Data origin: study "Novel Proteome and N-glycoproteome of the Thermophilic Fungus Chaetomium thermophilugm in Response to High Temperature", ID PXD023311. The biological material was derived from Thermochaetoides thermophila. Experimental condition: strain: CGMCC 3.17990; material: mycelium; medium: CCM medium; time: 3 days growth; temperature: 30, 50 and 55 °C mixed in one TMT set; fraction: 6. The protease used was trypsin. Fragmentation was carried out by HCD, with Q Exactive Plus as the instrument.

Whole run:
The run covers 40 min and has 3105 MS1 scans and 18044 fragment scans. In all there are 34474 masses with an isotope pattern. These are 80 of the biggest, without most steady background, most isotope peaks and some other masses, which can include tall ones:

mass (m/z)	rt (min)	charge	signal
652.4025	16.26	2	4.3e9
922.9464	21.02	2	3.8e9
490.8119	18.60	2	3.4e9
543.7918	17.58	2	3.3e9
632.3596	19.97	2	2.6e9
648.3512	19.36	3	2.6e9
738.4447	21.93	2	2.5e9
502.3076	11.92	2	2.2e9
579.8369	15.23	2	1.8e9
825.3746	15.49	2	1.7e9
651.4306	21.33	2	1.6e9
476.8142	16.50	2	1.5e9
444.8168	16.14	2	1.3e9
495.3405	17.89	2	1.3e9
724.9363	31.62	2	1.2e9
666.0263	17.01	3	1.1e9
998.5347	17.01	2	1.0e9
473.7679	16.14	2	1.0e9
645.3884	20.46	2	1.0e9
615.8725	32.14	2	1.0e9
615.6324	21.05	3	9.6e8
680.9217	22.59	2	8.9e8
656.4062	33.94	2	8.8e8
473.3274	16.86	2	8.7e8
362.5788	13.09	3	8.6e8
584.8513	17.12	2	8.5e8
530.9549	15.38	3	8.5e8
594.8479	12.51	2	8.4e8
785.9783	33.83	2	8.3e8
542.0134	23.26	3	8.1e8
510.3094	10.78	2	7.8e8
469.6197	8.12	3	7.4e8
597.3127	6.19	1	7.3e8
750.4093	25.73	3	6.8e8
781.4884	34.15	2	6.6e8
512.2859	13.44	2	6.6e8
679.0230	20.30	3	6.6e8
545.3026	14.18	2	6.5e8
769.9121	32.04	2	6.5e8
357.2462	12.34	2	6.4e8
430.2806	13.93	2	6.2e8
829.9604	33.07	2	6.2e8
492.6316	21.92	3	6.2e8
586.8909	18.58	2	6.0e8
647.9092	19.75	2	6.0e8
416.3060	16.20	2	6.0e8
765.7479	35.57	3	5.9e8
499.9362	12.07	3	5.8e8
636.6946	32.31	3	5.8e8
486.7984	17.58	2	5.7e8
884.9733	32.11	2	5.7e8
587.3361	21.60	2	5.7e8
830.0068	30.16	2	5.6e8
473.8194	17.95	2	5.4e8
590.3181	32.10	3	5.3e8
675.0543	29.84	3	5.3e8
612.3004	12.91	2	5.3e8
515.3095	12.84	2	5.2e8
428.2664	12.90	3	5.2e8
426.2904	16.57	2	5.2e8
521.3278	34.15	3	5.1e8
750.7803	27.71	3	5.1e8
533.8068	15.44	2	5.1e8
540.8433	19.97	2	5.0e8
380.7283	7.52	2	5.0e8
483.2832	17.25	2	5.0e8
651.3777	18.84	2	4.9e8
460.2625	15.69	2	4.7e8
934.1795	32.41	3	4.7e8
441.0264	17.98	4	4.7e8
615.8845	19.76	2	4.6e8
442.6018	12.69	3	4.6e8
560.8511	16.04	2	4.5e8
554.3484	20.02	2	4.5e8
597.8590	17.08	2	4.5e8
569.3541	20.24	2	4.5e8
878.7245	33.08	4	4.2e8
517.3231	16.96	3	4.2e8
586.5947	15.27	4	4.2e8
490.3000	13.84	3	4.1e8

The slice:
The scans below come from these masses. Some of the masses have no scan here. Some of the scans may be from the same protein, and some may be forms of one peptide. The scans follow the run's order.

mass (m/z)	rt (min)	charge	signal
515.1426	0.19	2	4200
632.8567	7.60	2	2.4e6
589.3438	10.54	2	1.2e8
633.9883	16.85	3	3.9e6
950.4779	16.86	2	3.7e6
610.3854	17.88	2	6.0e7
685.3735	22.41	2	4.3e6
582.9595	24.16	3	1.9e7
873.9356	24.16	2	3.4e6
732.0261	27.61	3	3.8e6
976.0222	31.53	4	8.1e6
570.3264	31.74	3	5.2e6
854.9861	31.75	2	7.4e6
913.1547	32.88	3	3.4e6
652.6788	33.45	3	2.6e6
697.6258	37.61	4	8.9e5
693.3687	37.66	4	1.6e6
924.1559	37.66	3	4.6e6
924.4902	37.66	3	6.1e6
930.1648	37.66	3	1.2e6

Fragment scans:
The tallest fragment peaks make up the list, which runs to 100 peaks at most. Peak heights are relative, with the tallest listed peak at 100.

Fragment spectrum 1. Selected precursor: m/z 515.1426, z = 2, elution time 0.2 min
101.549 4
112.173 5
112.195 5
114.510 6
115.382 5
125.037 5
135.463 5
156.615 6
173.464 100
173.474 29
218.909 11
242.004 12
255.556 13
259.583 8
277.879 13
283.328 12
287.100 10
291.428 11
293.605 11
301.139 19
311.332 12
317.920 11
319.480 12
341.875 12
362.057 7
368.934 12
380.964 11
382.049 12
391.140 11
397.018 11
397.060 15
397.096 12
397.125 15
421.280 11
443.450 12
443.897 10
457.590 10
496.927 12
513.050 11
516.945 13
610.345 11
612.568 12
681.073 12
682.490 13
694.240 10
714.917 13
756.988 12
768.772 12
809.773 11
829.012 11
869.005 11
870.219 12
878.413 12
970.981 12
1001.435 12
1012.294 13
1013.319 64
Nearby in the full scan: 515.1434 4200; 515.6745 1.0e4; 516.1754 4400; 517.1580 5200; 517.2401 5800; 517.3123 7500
Annotation: nothing assigned
First choice: unknown

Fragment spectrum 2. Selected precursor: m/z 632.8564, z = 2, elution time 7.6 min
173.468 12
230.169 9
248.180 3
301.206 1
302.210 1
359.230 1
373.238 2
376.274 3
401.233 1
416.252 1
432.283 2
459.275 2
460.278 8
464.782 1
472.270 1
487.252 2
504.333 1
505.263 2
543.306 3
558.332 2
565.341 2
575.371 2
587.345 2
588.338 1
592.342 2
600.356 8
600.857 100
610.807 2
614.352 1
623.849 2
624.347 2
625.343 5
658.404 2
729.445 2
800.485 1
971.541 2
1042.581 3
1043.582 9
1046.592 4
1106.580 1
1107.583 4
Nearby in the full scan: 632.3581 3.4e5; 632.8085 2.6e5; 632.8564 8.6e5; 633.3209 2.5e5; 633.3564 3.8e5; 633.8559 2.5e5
Annotation: 376.274 = y1 +K(tmt), 504.333 = y2 +Q, 575.371 = y3 +A, 401.233 = b2 +(tmt)-GN, 472.270 = b3 +A, 543.306 = b4 +A, 658.404 = y4-64, 729.445 = y5-64, 800.485 = y6-64, 373.238 = a2, 600.857 = prec-64^2, 623.849 = prec-18^2, 624.347 = prec-17^2, 230.169 = whole tag
First choice: (tmt)-GNAAM(ox)AQK(tmt) (0.90)
Source protein: Small glutamine-rich tetratricopeptide repeat-containing protein 2-like protein (CTHT_0031300, G0S4K2, Chaetomium thermophilum)

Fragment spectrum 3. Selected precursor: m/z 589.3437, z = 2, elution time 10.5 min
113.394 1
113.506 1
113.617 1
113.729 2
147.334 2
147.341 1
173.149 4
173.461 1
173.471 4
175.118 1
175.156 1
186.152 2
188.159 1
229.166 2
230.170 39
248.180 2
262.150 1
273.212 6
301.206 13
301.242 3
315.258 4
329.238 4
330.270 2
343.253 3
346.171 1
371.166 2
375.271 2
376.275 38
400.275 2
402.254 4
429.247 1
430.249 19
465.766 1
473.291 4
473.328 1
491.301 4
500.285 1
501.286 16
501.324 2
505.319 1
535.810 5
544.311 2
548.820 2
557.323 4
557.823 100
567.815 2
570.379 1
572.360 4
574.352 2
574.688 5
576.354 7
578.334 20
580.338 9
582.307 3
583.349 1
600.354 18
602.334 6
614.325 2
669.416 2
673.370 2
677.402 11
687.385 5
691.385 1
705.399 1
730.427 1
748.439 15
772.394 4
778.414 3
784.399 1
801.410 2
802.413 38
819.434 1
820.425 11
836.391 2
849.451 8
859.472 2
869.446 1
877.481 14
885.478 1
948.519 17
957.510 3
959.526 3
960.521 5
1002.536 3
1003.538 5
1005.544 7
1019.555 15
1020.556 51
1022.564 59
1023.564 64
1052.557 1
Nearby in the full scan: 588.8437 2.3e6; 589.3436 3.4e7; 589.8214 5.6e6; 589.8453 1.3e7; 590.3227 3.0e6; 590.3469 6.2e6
Annotation: 376.275 = y1 +K(tmt), 505.319 = y2 +E, 576.354 = y3 +A, 691.385 = y4 +D, 778.414 = y5 +S, 849.451 = y6 +A, 329.238 = b1 +(tmt)-V, 400.275 = b2 +A, 602.334 = b4 +SD, 673.370 = b5 +A, 802.413 = b6 +E, 784.399 = b6-18, 301.242 = a1, 580.338 = prec-18^2, 230.170 = whole tag
First choice: (tmt)-VASDAEK(tmt) (0.99)
Source protein: Cullin-1 (CTHT_0039150, G0S3W8, Chaetomium thermophilum)

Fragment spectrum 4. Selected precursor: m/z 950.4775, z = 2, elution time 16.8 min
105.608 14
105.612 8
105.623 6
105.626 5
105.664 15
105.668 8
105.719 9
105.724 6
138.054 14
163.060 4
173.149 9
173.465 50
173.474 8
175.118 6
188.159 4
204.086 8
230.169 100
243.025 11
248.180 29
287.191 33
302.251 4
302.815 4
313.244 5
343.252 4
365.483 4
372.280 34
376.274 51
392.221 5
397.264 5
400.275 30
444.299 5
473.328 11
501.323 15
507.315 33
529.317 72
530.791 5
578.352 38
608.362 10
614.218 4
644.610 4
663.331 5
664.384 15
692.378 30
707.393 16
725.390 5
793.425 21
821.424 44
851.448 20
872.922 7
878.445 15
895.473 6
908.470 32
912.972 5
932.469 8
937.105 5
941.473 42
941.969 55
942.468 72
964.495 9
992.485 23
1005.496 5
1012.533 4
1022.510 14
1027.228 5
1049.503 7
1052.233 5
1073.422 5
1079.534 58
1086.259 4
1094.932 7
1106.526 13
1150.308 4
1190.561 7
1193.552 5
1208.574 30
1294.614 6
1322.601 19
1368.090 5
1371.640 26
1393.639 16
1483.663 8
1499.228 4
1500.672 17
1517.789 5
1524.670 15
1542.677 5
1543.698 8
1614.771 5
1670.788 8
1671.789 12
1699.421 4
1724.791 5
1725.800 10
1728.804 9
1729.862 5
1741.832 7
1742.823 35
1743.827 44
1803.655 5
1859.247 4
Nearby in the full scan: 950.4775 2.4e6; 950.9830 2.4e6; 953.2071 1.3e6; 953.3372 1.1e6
Annotation: 376.274 = y1 +K(tmt), 507.315 = y2 +M, 578.352 = y3 +A, 707.393 = y4 +E, 851.448 = y6 +GS, 908.470 = y7 +G, 1022.510 = y8 +N, 1079.534 = y9 +G, 1208.574 = y10 +E, 1371.640 = y11 +Y, 1500.672 = y12 +E, 287.191 = b1 +(tmt)-G, 400.275 = b2 +I, 529.317 = b3 +E, 692.378 = b4 +Y, 821.424 = b5 +E, 878.445 = b6 +G, 992.485 = b7 +N, 1049.503 = b8 +G, 1106.526 = b9 +G, 1193.552 = b10 +S, 1322.601 = b11 +E, 1393.639 = b12 +A, 1524.670 = b13 +M, 1190.561 = y10-18, 1483.663 = y12-17, 372.280 = a2, 501.323 = a3, 664.384 = a4, 793.425 = a5, 964.495 = a7, 1294.614 = a11, 941.473 = prec-18^2, 941.969 = prec-17^2, 230.169 = whole tag, 942.468 = prec-17^2 13C
First choice: (tmt)-GIEYEGNGGSEAMK(tmt) (0.99)
Source protein: Small glutamine-rich tetratricopeptide repeat-containing protein 2-like protein (CTHT_0031300, G0S4K2, Chaetomium thermophilum)

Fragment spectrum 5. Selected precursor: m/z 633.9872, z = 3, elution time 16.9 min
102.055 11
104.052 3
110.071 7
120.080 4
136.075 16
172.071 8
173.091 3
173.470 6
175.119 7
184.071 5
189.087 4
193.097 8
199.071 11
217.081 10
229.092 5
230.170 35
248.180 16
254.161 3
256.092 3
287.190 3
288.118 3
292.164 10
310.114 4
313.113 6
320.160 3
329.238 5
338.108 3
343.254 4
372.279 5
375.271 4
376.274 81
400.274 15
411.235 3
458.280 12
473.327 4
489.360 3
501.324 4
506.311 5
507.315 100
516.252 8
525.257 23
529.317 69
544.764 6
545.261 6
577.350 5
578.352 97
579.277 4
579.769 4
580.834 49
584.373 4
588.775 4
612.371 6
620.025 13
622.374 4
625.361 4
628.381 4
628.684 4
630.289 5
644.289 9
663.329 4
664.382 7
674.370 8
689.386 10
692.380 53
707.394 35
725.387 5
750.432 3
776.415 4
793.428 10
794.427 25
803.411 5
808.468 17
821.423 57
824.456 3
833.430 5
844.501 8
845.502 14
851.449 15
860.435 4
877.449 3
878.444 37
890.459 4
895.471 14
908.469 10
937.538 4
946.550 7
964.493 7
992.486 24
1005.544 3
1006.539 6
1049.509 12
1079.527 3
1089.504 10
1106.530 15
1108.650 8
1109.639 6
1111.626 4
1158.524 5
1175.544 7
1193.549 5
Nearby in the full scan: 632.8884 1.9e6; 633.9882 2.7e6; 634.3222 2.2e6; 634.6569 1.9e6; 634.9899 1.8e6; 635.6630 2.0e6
Same neutral mass as scan 4, in a different charge state and at about the same time. The peaks in common include that scan's b9, y1, y2, y3, y4, y6, y7 and y9.
Annotation: 376.274 = y1 +K(tmt), 507.315 = y2 +M, 254.161 = y2^2, 578.352 = y3 +A, 707.394 = y4 +E, 794.427 = y5 +S, 851.449 = y6 +G, 908.469 = y7 +G, 1079.527 = y9 +GN, 287.190 = b1 +(tmt)-G, 400.274 = b2 +I, 529.317 = b3 +E, 692.380 = b4 +Y, 821.423 = b5 +E, 878.444 = b6 +G, 992.486 = b7 +N, 1049.509 = b8 +G, 1106.530 = b9 +G, 689.386 = y4-18, 776.415 = y5-18, 833.430 = y6-18, 890.459 = y7-18, 674.370 = b4-18, 803.411 = b5-18, 860.435 = b6-18, 1089.504 = b9-17, 1175.544 = b10-18, 372.279 = a2, 501.324 = a3, 664.382 = a4, 793.428 = a5, 964.493 = a7, 172.071 = int(GN), 189.087 = int(SE-28), 199.071 = int(SE-18), 217.081 = int(SE), 229.092 = int(GNG), 288.118 = int(SEA), 102.055 = immonium E, 104.052 = immonium M, 136.075 = immonium Y, 230.170 = whole tag
First choice: (tmt)-GIEYEGNGGSEAMK(tmt) (0.99)
Source protein: Small glutamine-rich tetratricopeptide repeat-containing protein 2-like protein (CTHT_0031300, G0S4K2, Chaetomium thermophilum)

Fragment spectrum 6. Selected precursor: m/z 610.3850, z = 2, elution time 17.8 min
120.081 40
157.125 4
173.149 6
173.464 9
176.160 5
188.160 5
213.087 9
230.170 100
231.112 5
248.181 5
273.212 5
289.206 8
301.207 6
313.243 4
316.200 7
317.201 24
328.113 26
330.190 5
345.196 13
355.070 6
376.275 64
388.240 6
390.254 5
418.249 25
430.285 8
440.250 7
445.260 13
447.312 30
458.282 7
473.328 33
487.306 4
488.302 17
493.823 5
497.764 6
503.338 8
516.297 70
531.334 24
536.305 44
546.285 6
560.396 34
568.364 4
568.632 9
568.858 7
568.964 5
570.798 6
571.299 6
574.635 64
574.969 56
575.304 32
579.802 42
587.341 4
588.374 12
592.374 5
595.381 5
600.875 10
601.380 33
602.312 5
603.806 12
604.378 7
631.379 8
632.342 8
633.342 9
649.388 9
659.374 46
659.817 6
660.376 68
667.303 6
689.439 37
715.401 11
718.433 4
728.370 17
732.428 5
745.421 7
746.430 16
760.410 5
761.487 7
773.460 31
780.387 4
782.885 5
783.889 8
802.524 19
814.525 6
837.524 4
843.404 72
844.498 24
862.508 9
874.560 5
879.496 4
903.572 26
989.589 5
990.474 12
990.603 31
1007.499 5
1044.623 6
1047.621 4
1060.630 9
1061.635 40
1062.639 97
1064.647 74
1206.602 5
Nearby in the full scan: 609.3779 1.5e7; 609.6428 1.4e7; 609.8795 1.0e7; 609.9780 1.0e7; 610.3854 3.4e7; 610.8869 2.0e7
Annotation: 376.275 = y1 +K(tmt), 447.312 = y2 +A, 560.396 = y3 +L, 689.439 = y4 +E, 802.524 = y5 +I, 903.572 = y6 +T, 317.201 = b1 +(tmt)-S, 418.249 = b2 +T, 531.334 = b3 +I, 660.376 = b4 +E, 773.460 = b5 +L, 844.498 = b6 +A, 430.285 = y2-17, 289.206 = a1, 390.254 = a2, 503.338 = a3, 601.380 = prec-18^2, 230.170 = whole tag
First choice: (tmt)-STIELAK(tmt) (0.99)
Source protein: Mitochondrial inner membrane protein oxa1-like protein (CTHT_0069130, G0SH89, Chaetomium thermophilum)

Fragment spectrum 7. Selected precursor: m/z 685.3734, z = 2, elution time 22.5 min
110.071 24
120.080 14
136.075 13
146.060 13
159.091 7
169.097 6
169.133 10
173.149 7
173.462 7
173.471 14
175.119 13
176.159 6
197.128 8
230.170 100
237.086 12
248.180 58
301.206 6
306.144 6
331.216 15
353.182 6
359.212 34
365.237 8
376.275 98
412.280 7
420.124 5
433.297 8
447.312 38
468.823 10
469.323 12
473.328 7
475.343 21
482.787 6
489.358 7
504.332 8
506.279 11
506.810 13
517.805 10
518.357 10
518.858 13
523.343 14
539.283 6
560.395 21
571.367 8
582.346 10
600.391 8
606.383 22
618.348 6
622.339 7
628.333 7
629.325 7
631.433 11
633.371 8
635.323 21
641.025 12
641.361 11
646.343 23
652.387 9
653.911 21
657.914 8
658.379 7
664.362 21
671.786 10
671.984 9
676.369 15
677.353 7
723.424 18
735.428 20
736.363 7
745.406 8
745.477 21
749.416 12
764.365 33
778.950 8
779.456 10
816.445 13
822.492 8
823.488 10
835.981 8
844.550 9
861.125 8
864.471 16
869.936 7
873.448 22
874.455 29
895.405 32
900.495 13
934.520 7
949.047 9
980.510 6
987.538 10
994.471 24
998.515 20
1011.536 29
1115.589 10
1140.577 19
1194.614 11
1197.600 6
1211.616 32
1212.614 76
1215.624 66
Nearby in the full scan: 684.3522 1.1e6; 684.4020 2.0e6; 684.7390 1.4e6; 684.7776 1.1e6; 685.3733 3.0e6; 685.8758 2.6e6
Annotation: 376.275 = y1 +K(tmt), 475.343 = y2 +V, 606.383 = y3 +M, 735.428 = y4 +E, 864.471 = y5 +E, 1011.536 = y6 +F, 359.212 = b1 +(tmt)-E, 506.279 = b2 +F, 635.323 = b3 +E, 764.365 = b4 +E, 895.405 = b5 +M, 994.471 = b6 +V, 331.216 = a1, 676.369 = prec-18^2, 120.080 = immonium F, 230.170 = whole tag
First choice: (tmt)-EFEEMVK(tmt) (0.99)
Source protein: Enoyl reductase (ER) domain-containing protein (CTHT_0039050, G0S3V8, Chaetomium thermophilum)

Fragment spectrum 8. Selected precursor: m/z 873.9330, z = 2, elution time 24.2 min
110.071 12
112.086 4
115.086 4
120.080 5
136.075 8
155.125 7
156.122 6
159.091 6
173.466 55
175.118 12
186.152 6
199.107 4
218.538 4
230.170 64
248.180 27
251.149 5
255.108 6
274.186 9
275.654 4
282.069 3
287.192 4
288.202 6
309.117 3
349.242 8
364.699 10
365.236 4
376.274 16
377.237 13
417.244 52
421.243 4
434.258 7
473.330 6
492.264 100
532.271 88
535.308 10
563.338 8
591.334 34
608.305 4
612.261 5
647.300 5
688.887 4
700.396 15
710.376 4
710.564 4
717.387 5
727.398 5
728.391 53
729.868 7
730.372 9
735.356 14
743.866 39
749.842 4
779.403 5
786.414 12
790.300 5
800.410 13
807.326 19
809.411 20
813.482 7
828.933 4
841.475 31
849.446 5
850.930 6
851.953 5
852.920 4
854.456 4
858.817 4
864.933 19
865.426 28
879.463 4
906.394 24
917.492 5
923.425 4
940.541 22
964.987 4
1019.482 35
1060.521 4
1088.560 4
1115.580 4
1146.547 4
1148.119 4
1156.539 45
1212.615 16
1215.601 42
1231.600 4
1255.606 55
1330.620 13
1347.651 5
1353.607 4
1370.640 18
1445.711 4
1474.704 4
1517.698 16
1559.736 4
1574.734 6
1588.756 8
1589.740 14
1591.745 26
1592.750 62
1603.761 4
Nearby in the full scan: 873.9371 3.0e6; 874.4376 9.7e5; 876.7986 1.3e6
Annotation: 417.244 = y3 +RLE, 532.271 = y4 +D, 647.300 = y5 +D, 807.326 = y6 +C(cam), 906.394 = y7 +V, 1019.482 = y8 +L, 1156.539 = y9 +H, 1255.606 = y10 +V, 1370.640 = y11 +D, 377.237 = b1 +(tmt)-F, 492.264 = b2 +D, 591.334 = b3 +V, 728.391 = b4 +H, 841.475 = b5 +L, 940.541 = b6 +V, 1215.601 = b8 +C(cam)D, 608.305 = b8^2, 1330.620 = b9 +D, 743.866 = b10^2 +R, 800.410 = b11^2 +L, 790.300 = y6-17, 1353.607 = y11-17, 710.376 = b4-18, 735.356 = b10-17^2, 349.242 = a1, 563.338 = a3, 700.396 = a4, 813.482 = a5, 864.933 = prec-18^2, 865.426 = prec-17^2, 251.149 = int(HL), 110.071 = immonium H, 112.086 = immonium R-17, 120.080 = immonium F, 230.170 = whole tag
First choice: (tmt)-FDVHLVC(cam)DDRLE (0.99)
Source protein: Putative FAD binding protein (CTHT_0003860, G0RZR1, Chaetomium thermophilum)

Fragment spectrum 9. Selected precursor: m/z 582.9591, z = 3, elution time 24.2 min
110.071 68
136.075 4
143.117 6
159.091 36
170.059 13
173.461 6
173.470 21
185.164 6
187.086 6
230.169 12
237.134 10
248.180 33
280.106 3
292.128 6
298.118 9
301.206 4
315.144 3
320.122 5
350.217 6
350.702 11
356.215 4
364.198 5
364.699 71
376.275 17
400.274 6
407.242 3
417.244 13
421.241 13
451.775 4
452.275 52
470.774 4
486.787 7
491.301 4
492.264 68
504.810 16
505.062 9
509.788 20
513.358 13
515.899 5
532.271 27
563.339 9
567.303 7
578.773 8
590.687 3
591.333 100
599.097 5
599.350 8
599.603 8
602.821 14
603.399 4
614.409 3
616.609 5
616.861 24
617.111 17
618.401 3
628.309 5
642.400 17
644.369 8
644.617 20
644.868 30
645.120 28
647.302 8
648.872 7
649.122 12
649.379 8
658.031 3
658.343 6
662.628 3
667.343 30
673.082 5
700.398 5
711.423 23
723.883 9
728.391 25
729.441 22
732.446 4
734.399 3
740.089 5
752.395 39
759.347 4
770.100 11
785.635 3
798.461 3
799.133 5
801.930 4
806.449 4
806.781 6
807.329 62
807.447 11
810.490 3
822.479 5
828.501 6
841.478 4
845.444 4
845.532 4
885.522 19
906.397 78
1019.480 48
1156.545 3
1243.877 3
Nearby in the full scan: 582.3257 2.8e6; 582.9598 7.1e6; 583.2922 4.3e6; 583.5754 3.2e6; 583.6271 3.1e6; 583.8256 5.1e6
Same neutral mass as scan 8, in a different charge state and at about the same time. The peaks in common include that scan's b5, y3, y4, y5, y6, y7, y8 and y9.
Annotation: 417.244 = y3 +RLE, 532.271 = y4 +D, 647.302 = y5 +D, 807.329 = y6 +C(cam), 906.397 = y7 +V, 1019.480 = y8 +L, 1156.545 = y9 +H, 578.773 = y9^2, 628.309 = y10^2 +V, 492.264 = b2 +(tmt)-FD, 591.333 = b3 +V, 728.391 = b4 +H, 364.699 = b4^2, 841.478 = b5 +L, 421.241 = b5^2, 470.774 = b6^2 +V, 315.144 = y5-18^2, 563.339 = a3, 700.398 = a4, 237.134 = int(VH), 350.217 = int(VHL), 110.071 = immonium H, 230.169 = whole tag
First choice: (tmt)-FDVHLVC(cam)DDRLE (0.99)
Source protein: Putative FAD binding protein (CTHT_0003860, G0RZR1, Chaetomium thermophilum)

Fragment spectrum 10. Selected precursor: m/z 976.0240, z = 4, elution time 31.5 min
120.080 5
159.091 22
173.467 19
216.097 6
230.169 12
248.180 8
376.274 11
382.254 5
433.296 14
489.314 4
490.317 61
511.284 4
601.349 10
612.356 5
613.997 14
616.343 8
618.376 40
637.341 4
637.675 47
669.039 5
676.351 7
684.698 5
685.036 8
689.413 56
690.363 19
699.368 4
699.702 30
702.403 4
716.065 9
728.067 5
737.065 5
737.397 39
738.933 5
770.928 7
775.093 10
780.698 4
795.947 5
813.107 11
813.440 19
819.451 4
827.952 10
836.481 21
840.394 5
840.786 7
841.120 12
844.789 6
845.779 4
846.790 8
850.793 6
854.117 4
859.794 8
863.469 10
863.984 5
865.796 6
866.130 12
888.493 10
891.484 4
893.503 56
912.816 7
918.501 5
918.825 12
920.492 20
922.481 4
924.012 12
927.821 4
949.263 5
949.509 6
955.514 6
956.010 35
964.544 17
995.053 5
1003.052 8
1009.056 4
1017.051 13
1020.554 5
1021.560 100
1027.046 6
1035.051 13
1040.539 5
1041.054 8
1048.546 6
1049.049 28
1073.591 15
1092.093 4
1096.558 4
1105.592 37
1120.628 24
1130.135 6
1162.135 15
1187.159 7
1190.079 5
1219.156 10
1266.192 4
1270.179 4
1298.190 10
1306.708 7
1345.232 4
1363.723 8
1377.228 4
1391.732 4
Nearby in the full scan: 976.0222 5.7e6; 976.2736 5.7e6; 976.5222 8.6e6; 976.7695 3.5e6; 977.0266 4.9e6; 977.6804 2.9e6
Annotation: 376.274 = y1 +K(tmt), 433.296 = y2 +G, 490.317 = y3 +G, 618.376 = y4 +Q, 689.413 = y5 +A, 836.481 = y6 +F, 893.503 = y7 +G, 964.544 = y8 +A, 1021.560 = y9 +G, 511.284 = y9^2, 1120.628 = y10 +V, 1306.708 = y11 +W, 1363.723 = y12 +G, 676.351 = b4, 702.403 = b8^2, 770.928 = b9^2 +H, 827.952 = b10^2 +N, 863.469 = b11^2 +A, 920.492 = b12^2 +N, 613.997 = b12^3, 956.010 = b13^2 +A, 637.675 = b13^3, 1049.049 = b14^2 +W, 699.702 = b14^3, 1105.592 = b15^2 +L, 737.397 = b15^3, 1162.135 = b16^2 +L, 775.093 = b16^3, 1219.156 = b17^2 +N, 813.107 = b17^3, 846.790 = b18^3 +T, 1298.190 = b19^2 +G, 865.796 = b19^3, 927.821 = b20^3 +W, 601.349 = y4-17, 819.451 = y6-17, 612.356 = b4-64, 1040.539 = b14-17^2, 216.097 = int(NT), 120.080 = immonium F, 159.091 = immonium W, 230.169 = whole tag, 813.440 = b17^3 13C, 866.130 = b19^3 13C
First choice: (tmt)-M(ox)LADK(tmt)IEQHNANAWLLNTGWVGAGFAQGGK(tmt) (0.99)
Source protein: Phosphoenolpyruvate carboxykinase (ATP) (CTHT_0044390, G0S935, Chaetomium thermophilum)

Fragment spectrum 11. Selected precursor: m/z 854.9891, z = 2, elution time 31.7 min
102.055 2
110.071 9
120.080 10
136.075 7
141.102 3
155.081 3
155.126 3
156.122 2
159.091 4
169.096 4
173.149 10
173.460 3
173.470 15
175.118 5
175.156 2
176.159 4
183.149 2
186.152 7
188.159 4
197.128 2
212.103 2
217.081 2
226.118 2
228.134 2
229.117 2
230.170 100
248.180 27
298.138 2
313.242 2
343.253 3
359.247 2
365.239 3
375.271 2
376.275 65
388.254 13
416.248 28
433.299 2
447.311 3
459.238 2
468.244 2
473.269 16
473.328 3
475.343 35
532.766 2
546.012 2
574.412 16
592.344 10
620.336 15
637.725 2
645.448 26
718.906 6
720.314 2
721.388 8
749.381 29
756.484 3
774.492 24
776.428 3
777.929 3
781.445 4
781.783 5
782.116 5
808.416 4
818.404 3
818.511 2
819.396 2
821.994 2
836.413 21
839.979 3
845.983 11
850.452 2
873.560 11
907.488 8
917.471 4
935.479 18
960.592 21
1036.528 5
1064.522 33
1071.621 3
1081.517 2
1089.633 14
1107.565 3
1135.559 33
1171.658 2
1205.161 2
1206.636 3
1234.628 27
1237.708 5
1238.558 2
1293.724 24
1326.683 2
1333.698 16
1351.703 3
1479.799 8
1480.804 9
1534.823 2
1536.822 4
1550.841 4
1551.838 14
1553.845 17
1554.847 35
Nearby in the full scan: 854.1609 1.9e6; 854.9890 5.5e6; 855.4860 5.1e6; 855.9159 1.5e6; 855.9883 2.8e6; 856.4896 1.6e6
Annotation: 376.275 = y1 +K(tmt), 475.343 = y2 +V, 574.412 = y3 +V, 645.448 = y4 +A, 774.492 = y5 +E, 873.560 = y6 +V, 960.592 = y7 +S, 1089.633 = y8 +E, 1293.724 = y10 +GF, 416.248 = b1 +(tmt)-W, 473.269 = b2 +G, 620.336 = b3 +F, 749.381 = b4 +E, 836.413 = b5 +S, 935.479 = b6 +V, 1064.522 = b7 +E, 1135.559 = b8 +A, 1234.628 = b9 +V, 1333.698 = b10 +V, 359.247 = y1-17, 756.484 = y5-18, 1071.621 = y8-18, 818.404 = b5-18, 917.471 = b6-18, 388.254 = a1, 592.344 = a3, 721.388 = a4, 808.416 = a5, 907.488 = a6, 1036.528 = a7, 1107.565 = a8, 1206.636 = a9, 845.983 = prec-18^2, 217.081 = int(ES), 229.117 = int(VE), 102.055 = immonium E, 120.080 = immonium F, 159.091 = immonium W, 230.170 = whole tag
First choice: (tmt)-WGFESVEAVVK(tmt) (0.99)
Source protein: Putative FAD binding protein (CTHT_0003860, G0RZR1, Chaetomium thermophilum)

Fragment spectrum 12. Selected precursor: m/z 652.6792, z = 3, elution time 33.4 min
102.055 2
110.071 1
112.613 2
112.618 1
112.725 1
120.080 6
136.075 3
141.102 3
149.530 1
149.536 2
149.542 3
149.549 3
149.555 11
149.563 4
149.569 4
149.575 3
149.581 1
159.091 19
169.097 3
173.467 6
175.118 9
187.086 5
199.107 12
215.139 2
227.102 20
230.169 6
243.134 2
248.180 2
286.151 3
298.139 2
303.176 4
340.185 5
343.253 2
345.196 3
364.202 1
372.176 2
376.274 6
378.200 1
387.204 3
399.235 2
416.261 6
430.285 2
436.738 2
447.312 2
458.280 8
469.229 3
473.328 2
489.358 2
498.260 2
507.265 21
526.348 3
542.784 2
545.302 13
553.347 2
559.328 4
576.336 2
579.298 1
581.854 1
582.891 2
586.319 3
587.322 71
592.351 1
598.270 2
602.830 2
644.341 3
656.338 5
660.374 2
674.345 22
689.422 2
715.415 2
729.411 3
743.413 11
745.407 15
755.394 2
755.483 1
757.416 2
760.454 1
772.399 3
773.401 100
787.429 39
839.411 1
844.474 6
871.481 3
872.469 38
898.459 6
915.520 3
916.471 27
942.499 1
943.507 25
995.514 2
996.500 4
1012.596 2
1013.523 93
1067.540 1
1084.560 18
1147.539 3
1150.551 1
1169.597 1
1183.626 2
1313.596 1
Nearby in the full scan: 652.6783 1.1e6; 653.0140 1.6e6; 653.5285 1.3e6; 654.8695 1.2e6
Annotation: 175.118 = y1 +R, 303.176 = y2 +Q, 416.261 = y3 +L, 545.302 = y4 +E, 674.345 = y5 +E, 787.429 = y6 +L, 916.471 = y7 +E, 1013.523 = y8 +P, 507.265 = y8^2, 1084.560 = y9 +A, 542.784 = y9^2, 1183.626 = y10 +V, 345.196 = b1 +(tmt)-D, 458.280 = b2 +L, 587.322 = b3 +E, 773.401 = b4 +W, 872.469 = b5 +V, 943.507 = b6 +A, 1169.597 = b8 +PE, 286.151 = y2-17, 399.235 = y3-17, 656.338 = y5-18, 898.459 = y7-18, 995.514 = y8-18, 996.500 = y8-17, 498.260 = y8-18^2, 1067.540 = y9-17, 755.394 = b4-18, 430.285 = a2, 559.328 = a3, 745.407 = a4, 844.474 = a5, 141.102 = int(AP-28), 169.097 = int(AP), 199.107 = int(PE-28), 215.139 = int(LE-28), 227.102 = int(PE), 243.134 = int(LE), 298.139 = int(APE), 340.185 = int(PEL), 372.176 = int(ELE), 469.229 = int(PELE), 598.270 = int(PELEE), 102.055 = immonium E, 159.091 = immonium W, 230.169 = whole tag
First choice: (tmt)-DLEWVAPELEELQR (0.99)
Source protein: Putative FAD binding protein (CTHT_0003860, G0RZR1, Chaetomium thermophilum)

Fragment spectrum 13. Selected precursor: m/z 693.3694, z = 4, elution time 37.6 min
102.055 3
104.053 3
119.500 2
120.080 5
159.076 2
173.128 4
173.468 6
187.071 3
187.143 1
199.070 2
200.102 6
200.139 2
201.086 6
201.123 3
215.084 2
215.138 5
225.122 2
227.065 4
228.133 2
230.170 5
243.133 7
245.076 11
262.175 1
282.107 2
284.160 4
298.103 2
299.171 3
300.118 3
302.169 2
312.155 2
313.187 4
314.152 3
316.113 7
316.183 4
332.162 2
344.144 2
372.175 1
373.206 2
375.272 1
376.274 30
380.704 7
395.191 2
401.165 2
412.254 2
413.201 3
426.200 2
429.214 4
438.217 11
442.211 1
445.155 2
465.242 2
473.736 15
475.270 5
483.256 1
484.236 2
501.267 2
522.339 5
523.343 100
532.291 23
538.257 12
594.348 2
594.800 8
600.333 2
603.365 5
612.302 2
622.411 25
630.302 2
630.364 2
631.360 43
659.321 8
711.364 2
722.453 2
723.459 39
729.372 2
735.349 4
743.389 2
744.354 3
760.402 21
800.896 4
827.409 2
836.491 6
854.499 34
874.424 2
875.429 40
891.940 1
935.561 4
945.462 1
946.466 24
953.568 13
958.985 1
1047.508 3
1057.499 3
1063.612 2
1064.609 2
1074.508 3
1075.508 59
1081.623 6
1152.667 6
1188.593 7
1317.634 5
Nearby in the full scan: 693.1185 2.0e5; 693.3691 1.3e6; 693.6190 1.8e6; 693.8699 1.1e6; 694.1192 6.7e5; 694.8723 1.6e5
Annotation: 376.274 = y1 +K(tmt), 523.343 = y2 +F, 262.175 = y2^2, 622.411 = y3 +V, 723.459 = y4 +T, 854.499 = y5 +M, 953.568 = y6 +V, 1081.623 = y7 +Q, 1152.667 = y8 +A, 475.270 = b3 +(tmt)-SGT, 532.291 = b4 +G, 631.360 = b5 +V, 760.402 = b6 +E, 875.429 = b7 +D, 946.466 = b8 +A, 1075.508 = b9 +E, 1188.593 = b10 +L, 1317.634 = b11 +E, 836.491 = y5-18, 935.561 = y6-18, 1063.612 = y7-18, 1057.499 = b9-18, 603.365 = a5, 1047.508 = a9, 159.076 = int(GT), 173.128 = int(TV-28), 187.071 = int(DA), 187.143 = int(TL-28), 200.102 = int(AQ), 200.139 = int(QV-28), 201.086 = int(AE), 201.123 = int(TV), 215.138 = int(TL), 225.122 = int(EL-18), 227.065 = int(ED-18), 228.133 = int(QV), 243.133 = int(EL), 245.076 = int(ED), 284.160 = int(STL-18), 298.103 = int(EDA-18), 299.171 = int(AQV), 302.169 = int(STL), 313.187 = int(LAQ), 314.152 = int(VMT-18), 316.113 = int(EDA), 332.162 = int(VMT), 344.144 = int(VED), 372.175 = int(ELE), 373.206 = int(STLA), 401.165 = int(GVED), 412.254 = int(LAQV), 445.155 = int(EDAE), 102.055 = immonium E, 104.053 = immonium M, 120.080 = immonium F, 230.170 = whole tag, 1064.609 = y7-18 13C
First choice: (tmt)-SGTGVEDAELESTLAQVMTVFK(tmt) (0.99)
Source protein: Cullin-1 (CTHT_0039150, G0S3W8, Chaetomium thermophilum)

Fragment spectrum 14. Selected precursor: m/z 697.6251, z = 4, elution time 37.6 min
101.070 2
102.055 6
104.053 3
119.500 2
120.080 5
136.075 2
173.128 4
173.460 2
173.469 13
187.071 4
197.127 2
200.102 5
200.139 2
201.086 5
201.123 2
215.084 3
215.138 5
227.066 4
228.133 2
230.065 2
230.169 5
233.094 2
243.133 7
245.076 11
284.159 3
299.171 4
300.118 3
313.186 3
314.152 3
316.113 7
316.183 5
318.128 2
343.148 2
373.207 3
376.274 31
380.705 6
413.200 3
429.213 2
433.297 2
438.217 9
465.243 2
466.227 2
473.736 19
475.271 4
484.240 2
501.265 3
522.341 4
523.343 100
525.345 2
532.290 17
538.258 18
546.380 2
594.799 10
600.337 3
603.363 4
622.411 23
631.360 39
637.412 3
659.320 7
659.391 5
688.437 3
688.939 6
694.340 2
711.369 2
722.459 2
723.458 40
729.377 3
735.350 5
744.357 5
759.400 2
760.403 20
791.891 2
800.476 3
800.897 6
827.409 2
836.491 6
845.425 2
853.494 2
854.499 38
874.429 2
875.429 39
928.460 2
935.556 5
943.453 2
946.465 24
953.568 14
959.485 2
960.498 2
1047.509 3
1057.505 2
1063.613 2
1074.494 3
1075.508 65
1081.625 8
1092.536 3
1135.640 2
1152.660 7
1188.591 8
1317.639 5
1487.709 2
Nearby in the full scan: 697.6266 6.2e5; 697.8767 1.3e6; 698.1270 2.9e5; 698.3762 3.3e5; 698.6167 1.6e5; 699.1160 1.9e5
Annotation: 376.274 = y1 +K(tmt), 523.343 = y2 +F, 622.411 = y3 +V, 723.458 = y4 +T, 475.271 = b3 +(tmt)-SGT, 532.290 = b4 +G, 631.360 = b5 +V, 760.403 = b6 +E, 875.429 = b7 +D, 946.465 = b8 +A, 1075.508 = b9 +E, 1188.591 = b10 +L, 1317.639 = b11 +E, 928.460 = b8-18, 1057.505 = b9-18, 1487.709 = b13-18, 603.363 = a5, 1047.509 = a9, 173.128 = int(TV-28), 187.071 = int(DA), 197.127 = int(TL-18), 200.102 = int(AQ), 200.139 = int(QV-28), 201.086 = int(AE), 201.123 = int(TV), 215.138 = int(TL), 227.066 = int(ED-18), 228.133 = int(QV), 243.133 = int(EL), 245.076 = int(ED), 299.171 = int(AQV), 300.118 = int(EST-18), 313.186 = int(LAQ), 316.113 = int(EDA), 318.128 = int(EST), 373.207 = int(STLA), 101.070 = immonium Q, 102.055 = immonium E, 104.053 = immonium M, 120.080 = immonium F, 230.169 = whole tag
First choice: (tmt)-SGTGVEDAELESTLAQVM(ox)TVFK(tmt) picked at isotope +1 (0.85)
Source protein: Cullin-1 (CTHT_0039150, G0S3W8, Chaetomium thermophilum)

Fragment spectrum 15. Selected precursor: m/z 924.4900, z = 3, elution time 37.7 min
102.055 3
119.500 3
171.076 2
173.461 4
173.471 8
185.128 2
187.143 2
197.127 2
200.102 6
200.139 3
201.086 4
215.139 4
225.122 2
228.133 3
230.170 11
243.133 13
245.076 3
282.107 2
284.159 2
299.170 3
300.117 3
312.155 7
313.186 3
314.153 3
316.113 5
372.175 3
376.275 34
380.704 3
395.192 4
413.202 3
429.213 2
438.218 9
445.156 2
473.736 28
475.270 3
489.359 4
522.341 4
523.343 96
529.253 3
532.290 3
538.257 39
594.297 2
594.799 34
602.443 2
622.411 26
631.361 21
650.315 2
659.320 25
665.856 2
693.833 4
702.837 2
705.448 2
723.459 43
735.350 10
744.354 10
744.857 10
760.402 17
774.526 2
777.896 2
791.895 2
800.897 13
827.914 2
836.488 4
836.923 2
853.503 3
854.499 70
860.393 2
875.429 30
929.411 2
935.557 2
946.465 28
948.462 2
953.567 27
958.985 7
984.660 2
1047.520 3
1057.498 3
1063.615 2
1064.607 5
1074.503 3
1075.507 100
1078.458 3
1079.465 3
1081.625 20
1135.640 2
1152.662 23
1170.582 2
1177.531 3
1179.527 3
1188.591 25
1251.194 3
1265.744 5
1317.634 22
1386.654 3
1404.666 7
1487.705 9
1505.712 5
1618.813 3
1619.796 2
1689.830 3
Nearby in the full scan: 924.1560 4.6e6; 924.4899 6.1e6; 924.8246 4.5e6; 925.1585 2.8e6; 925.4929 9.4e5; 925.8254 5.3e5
Annotation: 376.275 = y1 +K(tmt), 523.343 = y2 +F, 622.411 = y3 +V, 723.459 = y4 +T, 854.499 = y5 +M, 953.567 = y6 +V, 1081.625 = y7 +Q, 1152.662 = y8 +A, 1265.744 = y9 +L, 475.270 = b3 +(tmt)-SGT, 532.290 = b4 +G, 631.361 = b5 +V, 760.402 = b6 +E, 875.429 = b7 +D, 946.465 = b8 +A, 1075.507 = b9 +E, 1188.591 = b10 +L, 1317.634 = b11 +E, 1404.666 = b12 +S, 1505.712 = b13 +T, 1689.830 = b15 +LA, 705.448 = y4-18, 836.488 = y5-18, 935.557 = y6-18, 1063.615 = y7-18, 1064.607 = y7-17, 1135.640 = y8-17, 1057.498 = b9-18, 1170.582 = b10-18, 1386.654 = b12-18, 1487.705 = b13-18, 1047.520 = a9, 185.128 = int(LA), 187.143 = int(TL-28), 197.127 = int(TL-18), 200.102 = int(AQ), 200.139 = int(QV-28), 201.086 = int(AE), 215.139 = int(TL), 225.122 = int(EL-18), 228.133 = int(QV), 243.133 = int(EL), 245.076 = int(ED), 299.170 = int(AQV), 313.186 = int(LAQ), 316.113 = int(EDA), 372.175 = int(ELE), 445.156 = int(EDAE), 102.055 = immonium E, 230.170 = whole tag
First choice: (tmt)-SGTGVEDAELESTLAQVMTVFK(tmt) picked at isotope +1 (0.99)
Source protein: Cullin-1 (CTHT_0039150, G0S3W8, Chaetomium thermophilum)

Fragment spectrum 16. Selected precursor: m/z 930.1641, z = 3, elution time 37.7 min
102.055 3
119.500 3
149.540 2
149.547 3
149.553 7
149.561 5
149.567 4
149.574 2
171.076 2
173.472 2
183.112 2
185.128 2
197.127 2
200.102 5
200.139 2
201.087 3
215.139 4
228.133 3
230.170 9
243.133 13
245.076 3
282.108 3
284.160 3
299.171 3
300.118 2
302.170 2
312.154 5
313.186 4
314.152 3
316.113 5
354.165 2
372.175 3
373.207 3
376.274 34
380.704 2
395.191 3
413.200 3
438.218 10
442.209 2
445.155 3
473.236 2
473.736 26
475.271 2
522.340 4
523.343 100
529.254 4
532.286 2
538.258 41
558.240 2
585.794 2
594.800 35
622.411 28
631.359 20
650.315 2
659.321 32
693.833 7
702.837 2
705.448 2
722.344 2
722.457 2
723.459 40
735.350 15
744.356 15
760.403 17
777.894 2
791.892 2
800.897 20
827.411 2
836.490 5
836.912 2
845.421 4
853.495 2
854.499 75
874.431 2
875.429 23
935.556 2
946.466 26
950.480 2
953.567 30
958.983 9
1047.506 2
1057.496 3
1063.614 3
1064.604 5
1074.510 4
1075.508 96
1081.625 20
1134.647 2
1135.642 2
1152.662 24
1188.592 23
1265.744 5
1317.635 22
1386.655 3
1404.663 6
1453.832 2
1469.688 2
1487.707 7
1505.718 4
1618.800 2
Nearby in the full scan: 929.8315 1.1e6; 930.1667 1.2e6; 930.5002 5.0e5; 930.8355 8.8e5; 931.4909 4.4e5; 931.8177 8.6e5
Annotation: 376.274 = y1 +K(tmt), 523.343 = y2 +F, 622.411 = y3 +V, 723.459 = y4 +T, 475.271 = b3 +(tmt)-SGT, 532.286 = b4 +G, 631.359 = b5 +V, 760.403 = b6 +E, 875.429 = b7 +D, 946.466 = b8 +A, 1075.508 = b9 +E, 1188.592 = b10 +L, 1317.635 = b11 +E, 1404.663 = b12 +S, 1505.718 = b13 +T, 1618.800 = b14 +L, 705.448 = y4-18, 1057.496 = b9-18, 1386.655 = b12-18, 1487.707 = b13-18, 1047.506 = a9, 185.128 = int(LA), 197.127 = int(TL-18), 200.102 = int(AQ), 200.139 = int(QV-28), 201.087 = int(AE), 215.139 = int(TL), 228.133 = int(QV), 243.133 = int(EL), 245.076 = int(ED), 284.160 = int(STL-18), 299.171 = int(AQV), 302.170 = int(STL), 313.186 = int(LAQ), 316.113 = int(EDA), 354.165 = int(ELE-18), 372.175 = int(ELE), 373.207 = int(STLA), 445.155 = int(EDAE), 102.055 = immonium E, 230.170 = whole tag
First choice: (tmt)-SGTGVEDAELESTLAQVM(ox)TVFK(tmt) picked at isotope +2 (0.90)
Source protein: Cullin-1 (CTHT_0039150, G0S3W8, Chaetomium thermophilum)

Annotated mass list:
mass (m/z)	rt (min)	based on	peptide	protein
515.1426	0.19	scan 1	unassigned	-
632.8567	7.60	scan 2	(tmt)-GNAAM(ox)AQK(tmt)	Small glutamine-rich tetratricopeptide repeat-containing protein 2-like protein (G0S4K2)
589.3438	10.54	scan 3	(tmt)-VASDAEK(tmt)	Cullin-1 (G0S3W8)
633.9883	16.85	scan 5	(tmt)-GIEYEGNGGSEAMK(tmt)	Small glutamine-rich tetratricopeptide repeat-containing protein 2-like protein (G0S4K2)
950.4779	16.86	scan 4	(tmt)-GIEYEGNGGSEAMK(tmt)	Small glutamine-rich tetratricopeptide repeat-containing protein 2-like protein (G0S4K2)
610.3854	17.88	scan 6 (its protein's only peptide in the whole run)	(tmt)-STIELAK(tmt)	Mitochondrial inner membrane protein oxa1-like protein (G0SH89) (rests on one peptide)
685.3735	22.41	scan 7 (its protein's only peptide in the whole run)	(tmt)-EFEEMVK(tmt)	Enoyl reductase (ER) domain-containing protein (G0S3V8) (rests on one peptide)
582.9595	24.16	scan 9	(tmt)-FDVHLVC(cam)DDRLE	Putative FAD binding protein (G0RZR1)
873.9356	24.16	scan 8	(tmt)-FDVHLVC(cam)DDRLE	Putative FAD binding protein (G0RZR1)
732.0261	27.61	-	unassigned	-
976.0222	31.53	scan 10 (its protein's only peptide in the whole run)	(tmt)-M(ox)LADK(tmt)IEQHNANAWLLNTGWVGAGFAQGGK(tmt)	Phosphoenolpyruvate carboxykinase (ATP) (G0S935) (rests on one peptide)
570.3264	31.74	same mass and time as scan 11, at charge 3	(tmt)-WGFESVEAVVK(tmt)	Putative FAD binding protein (G0RZR1)
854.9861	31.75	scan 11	(tmt)-WGFESVEAVVK(tmt)	Putative FAD binding protein (G0RZR1)
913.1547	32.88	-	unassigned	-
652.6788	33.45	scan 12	(tmt)-DLEWVAPELEELQR	Putative FAD binding protein (G0RZR1)
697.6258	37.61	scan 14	(tmt)-SGTGVEDAELESTLAQVM(ox)TVFK(tmt) picked at isotope +1	Cullin-1 (G0S3W8)
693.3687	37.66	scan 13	(tmt)-SGTGVEDAELESTLAQVMTVFK(tmt)	Cullin-1 (G0S3W8)
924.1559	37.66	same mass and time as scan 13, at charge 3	(tmt)-SGTGVEDAELESTLAQVMTVFK(tmt)	Cullin-1 (G0S3W8)
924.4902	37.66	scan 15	(tmt)-SGTGVEDAELESTLAQVMTVFK(tmt) picked at isotope +1	Cullin-1 (G0S3W8)
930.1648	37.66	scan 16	(tmt)-SGTGVEDAELESTLAQVM(ox)TVFK(tmt) picked at isotope +2	Cullin-1 (G0S3W8)

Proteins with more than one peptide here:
- Scans 2, 4 and 5: 2 peptides of Small glutamine-rich tetratricopeptide repeat-containing protein 2-like protein (CTHT_0031300, G0S4K2, Chaetomium thermophilum). These scans cover residues 118-125 and 205-218 of its 356 residues.
- Scans 3, 13, 14, 15 and 16: 2 peptides of Cullin-1 (CTHT_0039150, G0S3W8, Chaetomium thermophilum). These scans cover residues 348-354 and 425-446 of its 765 residues.
- Scans 8, 9, 11 and 12: 3 peptides of Putative FAD binding protein (CTHT_0003860, G0RZR1, Chaetomium thermophilum). These scans cover residues 352-362, 518-531 and 629-640 of its 640 residues.